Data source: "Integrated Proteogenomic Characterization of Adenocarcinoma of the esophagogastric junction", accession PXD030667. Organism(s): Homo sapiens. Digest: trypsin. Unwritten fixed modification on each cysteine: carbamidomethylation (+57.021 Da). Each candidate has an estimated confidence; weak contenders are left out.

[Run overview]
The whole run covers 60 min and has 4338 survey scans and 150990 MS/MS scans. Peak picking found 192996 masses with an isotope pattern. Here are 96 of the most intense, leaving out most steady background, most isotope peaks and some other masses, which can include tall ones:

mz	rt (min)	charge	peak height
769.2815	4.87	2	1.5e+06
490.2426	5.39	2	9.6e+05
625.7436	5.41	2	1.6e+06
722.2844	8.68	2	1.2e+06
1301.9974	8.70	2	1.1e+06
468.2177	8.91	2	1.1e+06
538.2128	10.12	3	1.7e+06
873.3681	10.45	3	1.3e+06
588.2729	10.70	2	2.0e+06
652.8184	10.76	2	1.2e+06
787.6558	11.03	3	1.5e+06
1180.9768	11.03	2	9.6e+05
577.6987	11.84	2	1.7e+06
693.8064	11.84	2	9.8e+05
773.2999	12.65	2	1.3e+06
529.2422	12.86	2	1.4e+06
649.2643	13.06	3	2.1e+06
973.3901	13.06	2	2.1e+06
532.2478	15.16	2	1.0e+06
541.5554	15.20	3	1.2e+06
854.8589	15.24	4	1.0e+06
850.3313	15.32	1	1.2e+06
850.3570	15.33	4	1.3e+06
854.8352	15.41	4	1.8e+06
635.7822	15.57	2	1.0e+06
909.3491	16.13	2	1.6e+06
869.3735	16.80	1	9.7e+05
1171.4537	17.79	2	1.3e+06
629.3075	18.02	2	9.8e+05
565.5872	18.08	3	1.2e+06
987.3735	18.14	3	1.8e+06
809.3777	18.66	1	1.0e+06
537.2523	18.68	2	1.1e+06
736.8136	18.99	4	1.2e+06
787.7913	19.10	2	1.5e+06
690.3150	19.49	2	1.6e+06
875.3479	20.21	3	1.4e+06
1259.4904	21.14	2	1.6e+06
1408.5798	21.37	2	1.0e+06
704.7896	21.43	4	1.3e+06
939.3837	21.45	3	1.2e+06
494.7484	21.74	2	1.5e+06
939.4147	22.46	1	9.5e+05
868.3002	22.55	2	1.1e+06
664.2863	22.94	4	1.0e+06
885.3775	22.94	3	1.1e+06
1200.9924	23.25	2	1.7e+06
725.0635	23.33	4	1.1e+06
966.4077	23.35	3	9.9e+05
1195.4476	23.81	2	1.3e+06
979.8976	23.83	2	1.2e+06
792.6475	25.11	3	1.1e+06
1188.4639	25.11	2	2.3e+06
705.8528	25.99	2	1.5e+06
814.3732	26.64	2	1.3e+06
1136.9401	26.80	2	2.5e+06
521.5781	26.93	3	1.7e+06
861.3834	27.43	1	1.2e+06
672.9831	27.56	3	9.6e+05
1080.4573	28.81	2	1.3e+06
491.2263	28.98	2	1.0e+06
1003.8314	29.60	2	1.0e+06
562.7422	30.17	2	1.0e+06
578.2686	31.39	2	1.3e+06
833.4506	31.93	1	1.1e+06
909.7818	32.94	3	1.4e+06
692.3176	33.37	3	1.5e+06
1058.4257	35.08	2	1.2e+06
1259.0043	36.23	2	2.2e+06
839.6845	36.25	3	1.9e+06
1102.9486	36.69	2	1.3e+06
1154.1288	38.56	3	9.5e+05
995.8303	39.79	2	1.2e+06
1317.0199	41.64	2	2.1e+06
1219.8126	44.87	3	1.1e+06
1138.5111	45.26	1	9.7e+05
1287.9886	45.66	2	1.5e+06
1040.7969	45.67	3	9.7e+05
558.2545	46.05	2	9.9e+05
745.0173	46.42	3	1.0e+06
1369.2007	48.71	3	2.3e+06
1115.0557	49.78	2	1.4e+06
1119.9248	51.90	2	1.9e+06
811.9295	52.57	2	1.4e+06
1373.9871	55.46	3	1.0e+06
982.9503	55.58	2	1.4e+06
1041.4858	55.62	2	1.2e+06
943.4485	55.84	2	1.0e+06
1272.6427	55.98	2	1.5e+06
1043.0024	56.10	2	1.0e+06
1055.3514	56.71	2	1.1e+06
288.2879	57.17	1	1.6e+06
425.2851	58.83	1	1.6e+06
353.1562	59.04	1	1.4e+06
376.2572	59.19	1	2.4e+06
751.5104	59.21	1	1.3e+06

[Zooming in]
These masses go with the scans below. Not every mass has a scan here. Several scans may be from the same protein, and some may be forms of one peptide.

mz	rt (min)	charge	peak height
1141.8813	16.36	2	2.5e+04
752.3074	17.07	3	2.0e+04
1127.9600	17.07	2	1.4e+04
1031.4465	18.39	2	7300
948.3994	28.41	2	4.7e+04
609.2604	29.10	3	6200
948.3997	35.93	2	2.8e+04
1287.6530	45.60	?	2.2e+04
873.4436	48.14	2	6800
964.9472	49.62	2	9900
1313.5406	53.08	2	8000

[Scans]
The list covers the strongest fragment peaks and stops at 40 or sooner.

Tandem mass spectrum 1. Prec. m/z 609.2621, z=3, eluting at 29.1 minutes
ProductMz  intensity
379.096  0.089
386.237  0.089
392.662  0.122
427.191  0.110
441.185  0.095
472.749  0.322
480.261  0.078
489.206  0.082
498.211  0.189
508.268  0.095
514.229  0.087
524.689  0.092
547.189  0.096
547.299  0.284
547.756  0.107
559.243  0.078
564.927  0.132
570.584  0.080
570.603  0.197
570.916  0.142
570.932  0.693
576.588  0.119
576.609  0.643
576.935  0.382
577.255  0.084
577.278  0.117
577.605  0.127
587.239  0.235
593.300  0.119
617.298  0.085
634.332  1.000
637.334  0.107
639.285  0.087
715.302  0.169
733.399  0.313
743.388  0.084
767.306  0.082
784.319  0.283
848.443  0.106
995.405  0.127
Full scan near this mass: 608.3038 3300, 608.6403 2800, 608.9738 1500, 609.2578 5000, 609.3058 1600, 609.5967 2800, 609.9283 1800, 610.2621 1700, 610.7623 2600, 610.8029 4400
Explained peaks: 547.299 [y4] | 634.332 [y5 +S] | 733.399 [y6 +V] | 472.749 [y8(2+) +PN] | 587.239 [b5] | 715.302 [b6 +Q] | 784.319 [b7-98] | 392.662 [b7-98(2+)] | 441.185 [b8-98(2+)] | 995.405 [b9-98] | 498.211 [b9-98(2+)] | 559.243 [a5] | 576.609 [precursor-98(3+)]
Proposed sequence: ERDGEQS[Phospho]PNVSLMQR, almost certain, 99%
Protein: DDB1- and CUL4-associated factor 6 (DCAF6, Q58WW2)

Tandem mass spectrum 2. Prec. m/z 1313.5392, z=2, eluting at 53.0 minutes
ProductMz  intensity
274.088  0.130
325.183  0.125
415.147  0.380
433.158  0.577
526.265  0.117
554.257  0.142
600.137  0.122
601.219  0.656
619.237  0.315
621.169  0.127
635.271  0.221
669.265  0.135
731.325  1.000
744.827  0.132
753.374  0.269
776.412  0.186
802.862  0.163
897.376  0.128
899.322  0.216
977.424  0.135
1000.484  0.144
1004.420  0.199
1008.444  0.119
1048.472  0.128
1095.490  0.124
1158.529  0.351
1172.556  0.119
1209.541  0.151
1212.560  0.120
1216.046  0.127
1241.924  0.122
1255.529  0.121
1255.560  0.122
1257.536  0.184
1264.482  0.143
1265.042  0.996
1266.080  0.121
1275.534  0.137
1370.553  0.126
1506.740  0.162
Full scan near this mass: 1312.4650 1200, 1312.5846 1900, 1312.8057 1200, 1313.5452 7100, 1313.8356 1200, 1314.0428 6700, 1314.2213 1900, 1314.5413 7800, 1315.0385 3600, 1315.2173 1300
Explained peaks: 731.325 [y6] | 1004.420 [y18(2+)] | 433.158 [b4] | 619.237 [b5 +W] | 1370.553 [b12] | 1158.529 [y11-98] | 744.827 [y13-18(2+)] | 753.374 [y14-98(2+)] | 1048.472 [y19-98(2+)] | 415.147 [b4-18] | 601.219 [b5-18]
Proposed sequence: [Acetyl]-SDSTWMSADPHLASSLS[Phospho]PSQDER, more likely than not, 65%; else [Acetyl]-SDSTWMSADPHLAS[Phospho]SLSPSQDER, less likely, 15%; else [Acetyl]-SDSTWMSADPHLASS[Phospho]LSPSQDER, less likely, 10%
Protein: Nucleolar protein 4-like (NOL4L, Q96MY1)

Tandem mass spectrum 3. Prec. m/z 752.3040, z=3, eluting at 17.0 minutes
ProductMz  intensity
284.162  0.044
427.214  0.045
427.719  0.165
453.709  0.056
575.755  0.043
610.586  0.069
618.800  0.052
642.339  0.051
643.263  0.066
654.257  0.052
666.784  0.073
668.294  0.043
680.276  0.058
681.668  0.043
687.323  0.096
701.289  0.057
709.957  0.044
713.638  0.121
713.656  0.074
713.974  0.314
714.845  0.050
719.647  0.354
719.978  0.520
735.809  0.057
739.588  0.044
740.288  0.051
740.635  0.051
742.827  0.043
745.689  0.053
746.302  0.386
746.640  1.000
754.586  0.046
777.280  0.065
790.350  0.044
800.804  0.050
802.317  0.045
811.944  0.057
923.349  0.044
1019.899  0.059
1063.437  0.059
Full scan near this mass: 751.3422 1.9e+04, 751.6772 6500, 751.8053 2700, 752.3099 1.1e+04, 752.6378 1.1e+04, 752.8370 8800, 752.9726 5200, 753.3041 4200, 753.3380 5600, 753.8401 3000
Explained peaks: 642.339 [y6] | 427.214 [y8(2+) +PN] | 666.784 [y12(2+)] | 800.804 [y14(2+) +TS[Phospho]] | 680.276 [y18(3+)] | 1063.437 [y19(2+) +S] | 923.349 [b8] | 701.289 [b13-98(2+)] | 719.647 [precursor-98(3+)] | 746.302 [precursor-18(3+)] | 746.640 [precursor-17(3+)] | 719.978 [precursor-98(3+)+i]
Proposed sequence: ESLSTHTS[Phospho]PSQS[Phospho]PNSVHGSR, about even, 50%; else ESLS[Phospho]THTSPSQS[Phospho]PNSVHGSR, less likely, 10%; else ESLSTHTS[Phospho]PS[Phospho]QSPNSVHGSR, less likely, 10%
Protein: Rabenosyn-5 (RBSN, Q9H1K0), if the peptide is right

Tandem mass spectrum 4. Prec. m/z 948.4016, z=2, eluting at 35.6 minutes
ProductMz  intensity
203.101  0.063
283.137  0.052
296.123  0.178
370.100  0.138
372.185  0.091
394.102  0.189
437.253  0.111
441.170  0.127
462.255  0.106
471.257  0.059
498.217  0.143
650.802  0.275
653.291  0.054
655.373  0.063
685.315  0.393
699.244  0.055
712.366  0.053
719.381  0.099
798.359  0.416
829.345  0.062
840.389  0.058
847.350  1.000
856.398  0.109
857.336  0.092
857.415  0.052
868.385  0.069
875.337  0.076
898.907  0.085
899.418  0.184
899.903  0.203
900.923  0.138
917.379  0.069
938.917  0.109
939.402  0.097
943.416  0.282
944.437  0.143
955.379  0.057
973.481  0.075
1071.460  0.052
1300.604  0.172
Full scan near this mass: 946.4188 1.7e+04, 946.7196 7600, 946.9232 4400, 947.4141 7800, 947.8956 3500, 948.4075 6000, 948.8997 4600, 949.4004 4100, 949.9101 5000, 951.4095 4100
Explained peaks: 462.255 [y4] | 856.398 [y8] | 1300.604 [y12] | 650.802 [y12(2+)] | 847.350 [y15(2+) +PES[Phospho]] | 203.101 [b2 +TT] | 685.315 [y13-98(2+)] | 798.359 [y15-98(2+)] | 498.217 [b5-98] | 899.418 [precursor-98(2+)] | 939.402 [precursor-18(2+)]
Proposed sequence: TTPES[Phospho]PPYSSGSYDSIK, highly likely, 90%
Protein: Nucleolar protein 4-like (NOL4L, Q96MY1)

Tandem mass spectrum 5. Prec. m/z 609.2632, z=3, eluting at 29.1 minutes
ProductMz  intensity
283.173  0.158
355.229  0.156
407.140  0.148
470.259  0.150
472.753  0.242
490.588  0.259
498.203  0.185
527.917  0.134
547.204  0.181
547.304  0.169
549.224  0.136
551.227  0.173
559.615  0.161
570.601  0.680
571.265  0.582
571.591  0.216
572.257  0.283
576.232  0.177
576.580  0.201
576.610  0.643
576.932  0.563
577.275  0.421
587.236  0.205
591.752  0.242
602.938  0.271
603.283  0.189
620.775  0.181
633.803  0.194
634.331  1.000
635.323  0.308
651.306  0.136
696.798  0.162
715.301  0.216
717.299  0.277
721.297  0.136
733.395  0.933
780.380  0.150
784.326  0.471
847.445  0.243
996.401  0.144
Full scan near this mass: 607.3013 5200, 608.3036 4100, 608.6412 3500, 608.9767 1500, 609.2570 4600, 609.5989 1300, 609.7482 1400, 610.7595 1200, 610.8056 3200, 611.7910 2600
Same precursor as scan 1 and at about the same time. Shared peaks include scan 1's b5, b6, y4, y5, y6 and y8(2+).
Explained peaks: 547.304 [y4] | 634.331 [y5 +S] | 733.395 [y6 +V] | 847.445 [y7 +N] | 472.753 [y8(2+) +P] | 587.236 [b5] | 715.301 [b6 +Q] | 547.204 [b9(2+) +S[Phospho]PN] | 696.798 [b12(2+) +VSL] | 784.326 [b7-98] | 498.203 [b9-98(2+)] | 576.610 [precursor-98(3+)]
Proposed sequence: ERDGEQS[Phospho]PNVSLMQR, almost certain, 99%
Protein: DDB1- and CUL4-associated factor 6 (DCAF6, Q58WW2)

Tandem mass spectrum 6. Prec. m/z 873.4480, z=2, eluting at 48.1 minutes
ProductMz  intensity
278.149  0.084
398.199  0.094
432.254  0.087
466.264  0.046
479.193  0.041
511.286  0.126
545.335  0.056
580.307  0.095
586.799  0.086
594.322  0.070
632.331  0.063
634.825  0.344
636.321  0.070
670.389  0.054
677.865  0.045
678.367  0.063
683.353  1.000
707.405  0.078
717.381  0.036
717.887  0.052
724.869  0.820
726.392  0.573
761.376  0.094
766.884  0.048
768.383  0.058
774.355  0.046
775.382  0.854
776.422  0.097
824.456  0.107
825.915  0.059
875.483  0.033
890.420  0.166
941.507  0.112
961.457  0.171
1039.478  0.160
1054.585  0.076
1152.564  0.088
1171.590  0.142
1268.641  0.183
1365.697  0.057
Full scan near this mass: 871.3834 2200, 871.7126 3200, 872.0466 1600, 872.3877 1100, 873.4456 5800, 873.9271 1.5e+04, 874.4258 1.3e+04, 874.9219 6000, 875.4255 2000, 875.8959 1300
Explained peaks: 432.254 [y4] | 545.335 [y5 +I] | 1039.478 [y9] | 1152.564 [y10 +L] | 775.382 [y14(2+)] | 466.264 [b5] | 594.322 [b6 +Q] | 707.405 [b7 +L] | 941.507 [y9-98] | 1054.585 [y10-98] | 677.865 [y13-98(2+)] | 726.392 [y14-98(2+)] | 776.422 [b8-98] | 824.456 [precursor-98(2+)] | 398.199 [internal-PTAQ] | 511.286 [internal-PTAQL] | 678.367 [y13-98(2+)+i]
Proposed sequence: PVPTAQLS[Phospho]PTEISAVR, highly likely, 90%; else PVPTAQLSPT[Phospho]EISAVR, less likely, 10%
Protein: Nucleolar protein 4-like (NOL4L, Q96MY1)

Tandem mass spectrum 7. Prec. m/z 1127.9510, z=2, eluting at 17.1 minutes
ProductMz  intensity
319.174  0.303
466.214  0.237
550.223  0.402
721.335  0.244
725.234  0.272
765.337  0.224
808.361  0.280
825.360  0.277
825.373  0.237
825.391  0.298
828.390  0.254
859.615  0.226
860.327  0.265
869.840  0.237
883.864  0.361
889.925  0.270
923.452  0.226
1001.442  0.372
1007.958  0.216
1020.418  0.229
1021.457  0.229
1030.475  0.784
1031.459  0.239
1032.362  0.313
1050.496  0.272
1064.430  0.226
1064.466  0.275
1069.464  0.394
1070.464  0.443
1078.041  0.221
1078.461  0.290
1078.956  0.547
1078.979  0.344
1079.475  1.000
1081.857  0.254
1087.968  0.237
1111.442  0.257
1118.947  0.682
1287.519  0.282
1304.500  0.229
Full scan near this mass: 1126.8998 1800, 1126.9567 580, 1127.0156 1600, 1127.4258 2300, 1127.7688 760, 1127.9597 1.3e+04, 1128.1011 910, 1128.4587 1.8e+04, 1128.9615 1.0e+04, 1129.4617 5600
Explained peaks: 319.174 [y3 +GSR] | 1020.418 [b9] | 1050.496 [y10-98] | 860.327 [y15-18(2+)] | 825.373 [b8-98] | 1304.500 [b12-98] | 1078.979 [precursor-98(2+)] | 1118.947 [precursor-18(2+)]
Proposed sequence: ESLSTHT[Phospho]SPSQS[Phospho]PNSVHGSR, less likely, 10%; else ESLSTHT[Phospho]SPSQSPNS[Phospho]VHGSR, less likely, 10%; else ESLSTHTS[Phospho]PSQS[Phospho]PNSVHGSR, less likely, 10%; else ESLSTHTS[Phospho]PSQSPNS[Phospho]VHGSR, less likely, 5%
Protein: Rabenosyn-5 (RBSN, Q9H1K0), if the peptide is right

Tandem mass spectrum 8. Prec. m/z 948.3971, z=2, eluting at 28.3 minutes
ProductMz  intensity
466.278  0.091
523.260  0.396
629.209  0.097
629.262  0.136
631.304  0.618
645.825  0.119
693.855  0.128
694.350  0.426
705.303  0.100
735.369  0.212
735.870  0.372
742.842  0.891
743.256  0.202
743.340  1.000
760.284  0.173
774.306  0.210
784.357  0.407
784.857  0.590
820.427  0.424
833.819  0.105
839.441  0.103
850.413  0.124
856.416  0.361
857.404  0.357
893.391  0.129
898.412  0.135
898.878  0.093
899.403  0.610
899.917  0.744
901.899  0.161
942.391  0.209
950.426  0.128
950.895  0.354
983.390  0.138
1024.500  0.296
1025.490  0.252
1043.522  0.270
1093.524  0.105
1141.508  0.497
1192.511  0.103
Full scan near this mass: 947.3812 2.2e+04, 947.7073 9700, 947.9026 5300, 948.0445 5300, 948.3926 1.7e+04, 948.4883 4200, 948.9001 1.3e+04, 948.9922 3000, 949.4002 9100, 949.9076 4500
Explained peaks: 856.416 [y8] | 694.350 [y6-18] | 899.403 [precursor-98(2+)]
Proposed sequence: TTPES[Phospho]PPYSSGSYDSIK, less likely, 30%; else TTPESPPYS[Phospho]SGSYDSIK, less likely, 10%; else TT[Phospho]PESPPYSSGSYDSIK, less likely, 5%
Protein: Nucleolar protein 4-like (NOL4L, Q96MY1), if the peptide is right

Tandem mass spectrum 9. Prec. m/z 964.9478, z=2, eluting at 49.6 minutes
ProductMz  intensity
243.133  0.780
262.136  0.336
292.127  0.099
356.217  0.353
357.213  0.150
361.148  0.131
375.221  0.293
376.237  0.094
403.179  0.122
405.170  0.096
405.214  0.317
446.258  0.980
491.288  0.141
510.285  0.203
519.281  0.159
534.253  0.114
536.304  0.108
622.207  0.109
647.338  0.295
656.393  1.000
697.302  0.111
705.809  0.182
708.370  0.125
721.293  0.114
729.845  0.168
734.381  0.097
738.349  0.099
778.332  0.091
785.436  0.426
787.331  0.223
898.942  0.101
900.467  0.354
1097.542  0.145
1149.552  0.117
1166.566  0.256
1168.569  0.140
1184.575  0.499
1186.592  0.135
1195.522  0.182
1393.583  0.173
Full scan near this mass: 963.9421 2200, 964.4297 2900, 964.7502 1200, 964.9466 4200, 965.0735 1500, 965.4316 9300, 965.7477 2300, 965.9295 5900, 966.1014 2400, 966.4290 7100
Explained peaks: 262.136 [y2 +DK] | 375.221 [y3 +L] | 446.258 [y4 +A] | 656.393 [y6 +PI] | 785.436 [y7 +E] | 900.467 [y8 +D] | 1195.522 [y10 +S[Phospho]Q] | 705.809 [y12(2+) +QS] | 787.331 [y13(2+) +Y] | 243.133 [b2 +LE] | 356.217 [b3 +I] | 519.281 [b4 +Y] | 647.338 [b5 +Q] | 734.381 [b6 +S] | 357.213 [y3-18] | 1097.542 [y10-98] | 1184.575 [y11-98] | 1393.583 [y12-17] | 697.302 [y12-17(2+)] | 738.349 [y13-98(2+)] | 778.332 [y13-18(2+)] | 491.288 [a4] | 292.127 [internal-YQ] | 405.214 [internal-IYQ] | 534.253 [internal-EIYQ]
Proposed sequence: LEIYQSS[Phospho]QDEPIALDK, almost certain, 98%
Protein: Nucleolar protein 4-like (NOL4L, Q96MY1)

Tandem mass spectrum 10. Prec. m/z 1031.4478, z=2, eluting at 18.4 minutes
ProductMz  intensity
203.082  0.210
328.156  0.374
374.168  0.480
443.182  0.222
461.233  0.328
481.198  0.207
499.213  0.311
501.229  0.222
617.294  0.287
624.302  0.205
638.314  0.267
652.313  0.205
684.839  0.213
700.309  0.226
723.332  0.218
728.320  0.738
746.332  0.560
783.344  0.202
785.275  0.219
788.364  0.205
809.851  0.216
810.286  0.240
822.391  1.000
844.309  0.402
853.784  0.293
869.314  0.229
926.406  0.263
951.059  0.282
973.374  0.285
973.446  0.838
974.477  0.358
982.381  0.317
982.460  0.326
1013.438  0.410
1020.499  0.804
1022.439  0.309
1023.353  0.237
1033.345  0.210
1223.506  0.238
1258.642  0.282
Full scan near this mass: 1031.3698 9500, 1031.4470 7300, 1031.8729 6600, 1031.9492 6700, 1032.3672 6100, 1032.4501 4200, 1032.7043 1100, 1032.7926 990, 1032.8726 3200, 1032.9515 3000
Explained peaks: 638.314 [y6] | 822.391 [y8 +PS] | 1020.499 [y10 +PT] | 700.309 [y13(2+) +T[Phospho]PT] | 374.168 [b5] | 844.309 [b9] | 746.332 [b9-98] | 982.460 [precursor-98(2+)] | 1022.439 [precursor-18(2+)]
Proposed sequence: GGASTTSTT[Phospho]PTPTPSSTSTSR, about even, 40%; else GGASTTS[Phospho]TTPTPTPSSTSTSR, less likely, 15%; else GGASTTST[Phospho]TPTPTPSSTSTSR, less likely, 15%; else GGASTTSTTPT[Phospho]PTPSSTSTSR, less likely, 5%
Protein: Nucleolar protein 4-like (NOL4L, Q96MY1), if the peptide is right

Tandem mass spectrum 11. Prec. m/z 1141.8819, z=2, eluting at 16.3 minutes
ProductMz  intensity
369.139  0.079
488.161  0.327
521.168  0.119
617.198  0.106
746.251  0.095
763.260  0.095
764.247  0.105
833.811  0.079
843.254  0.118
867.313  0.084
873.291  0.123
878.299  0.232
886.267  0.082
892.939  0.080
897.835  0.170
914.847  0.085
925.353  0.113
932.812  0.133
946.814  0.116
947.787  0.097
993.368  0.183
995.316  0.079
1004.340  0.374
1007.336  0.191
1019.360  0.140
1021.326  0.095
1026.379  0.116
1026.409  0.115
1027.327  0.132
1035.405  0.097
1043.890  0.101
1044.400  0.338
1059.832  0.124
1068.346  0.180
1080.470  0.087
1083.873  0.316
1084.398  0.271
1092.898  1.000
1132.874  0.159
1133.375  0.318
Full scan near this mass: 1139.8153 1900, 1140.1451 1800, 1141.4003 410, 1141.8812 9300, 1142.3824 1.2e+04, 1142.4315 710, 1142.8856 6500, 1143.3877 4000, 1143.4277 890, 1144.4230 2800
Explained peaks: 521.168 [y4] | 764.247 [y6 +EN] | 878.299 [y7 +N] | 1007.336 [y8 +E] | 867.313 [b7] | 1068.346 [b18(2+)] | 617.198 [y5-18] | 746.251 [y6-18] | 993.368 [b9-98] | 873.291 [b15-17(2+)] | 995.316 [b17-17(2+)] | 1019.360 [b18-98(2+)] | 1059.832 [b18-17(2+)] | 1092.898 [precursor-98(2+)] | 1132.874 [precursor-18(2+)] | 1133.375 [precursor-17(2+)] | 488.161 [internal-ENED]
Proposed sequence: LEGDRS[Phospho]EGS[Phospho]GQENENEDEE, highly likely, 90%
Protein: DDB1- and CUL4-associated factor 6 (DCAF6, Q58WW2)

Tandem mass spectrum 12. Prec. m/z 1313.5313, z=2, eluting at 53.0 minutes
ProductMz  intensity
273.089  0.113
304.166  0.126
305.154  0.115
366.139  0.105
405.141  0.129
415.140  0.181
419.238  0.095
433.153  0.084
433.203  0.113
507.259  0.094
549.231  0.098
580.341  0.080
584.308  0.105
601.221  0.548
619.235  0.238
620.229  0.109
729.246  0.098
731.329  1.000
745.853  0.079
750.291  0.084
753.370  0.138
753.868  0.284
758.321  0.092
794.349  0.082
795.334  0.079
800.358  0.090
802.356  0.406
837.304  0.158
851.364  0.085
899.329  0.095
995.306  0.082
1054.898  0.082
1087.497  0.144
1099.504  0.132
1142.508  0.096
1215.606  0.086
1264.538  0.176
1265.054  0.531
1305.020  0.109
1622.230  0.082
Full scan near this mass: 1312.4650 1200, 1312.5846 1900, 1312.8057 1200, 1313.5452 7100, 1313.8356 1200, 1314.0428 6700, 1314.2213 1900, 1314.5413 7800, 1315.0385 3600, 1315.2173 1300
Explained peaks: 304.166 [y2 +ER] | 731.329 [y6] | 802.356 [y14(2+)] | 433.153 [b4] | 619.235 [b5 +W] | 837.304 [b7 +MS] | 800.358 [y7-98] | 1087.497 [y10-98] | 753.370 [y14-98(2+)] | 851.364 [y15-17(2+)] | 1142.508 [y21-98(2+)] | 415.140 [b4-18] | 601.221 [b5-18] | 620.229 [b11-18(2+)] | 1264.538 [precursor-98(2+)] | 1305.020 [precursor-17(2+)] | 405.141 [internal-MSAD] | 419.238 [internal-PHLA]
Proposed sequence: [Acetyl]-SDSTWMSADPHLASSLS[Phospho]PSQDER, highly likely, 85%
Protein: Nucleolar protein 4-like (NOL4L, Q96MY1)

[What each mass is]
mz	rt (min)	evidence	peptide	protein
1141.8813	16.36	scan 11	LEGDRS[Phospho]EGS[Phospho]GQENENEDEE	DCAF6
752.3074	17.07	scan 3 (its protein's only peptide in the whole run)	ESLSTHTS[Phospho]PSQS[Phospho]PNSVHGSR (only a guess)	RBSN, if the peptide is right (rests on one peptide)
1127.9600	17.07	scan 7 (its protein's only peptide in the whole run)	ESLSTHT[Phospho]SPSQS[Phospho]PNSVHGSR (only a guess)	RBSN, if the peptide is right (rests on one peptide)
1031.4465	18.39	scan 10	GGASTTSTT[Phospho]PTPTPSSTSTSR (only a guess)	NOL4L, if the peptide is right
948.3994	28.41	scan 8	TTPES[Phospho]PPYSSGSYDSIK (only a guess)	NOL4L, if the peptide is right
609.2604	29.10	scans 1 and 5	ERDGEQS[Phospho]PNVSLMQR	DCAF6
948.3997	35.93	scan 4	TTPES[Phospho]PPYSSGSYDSIK	NOL4L
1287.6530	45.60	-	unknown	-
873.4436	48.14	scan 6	PVPTAQLS[Phospho]PTEISAVR (site uncertain)	NOL4L
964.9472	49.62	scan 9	LEIYQSS[Phospho]QDEPIALDK	NOL4L
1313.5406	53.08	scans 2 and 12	[Acetyl]-SDSTWMSADPHLASSLS[Phospho]PSQDER	NOL4L

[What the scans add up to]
- Scans 1, 5 and 11: 2 peptides of DDB1- and CUL4-associated factor 6 (DCAF6, Q58WW2). These scans cover residues 330-344 and 842-860 of its 860 residues.
- Scans 2, 4, 6, 9 and 12: 4 peptides of Nucleolar protein 4-like (NOL4L, Q96MY1). These scans cover residues 2-24, 126-142, 289-304 and 393-408 of its 436 residues. Scans 8 and 10 may belong here too.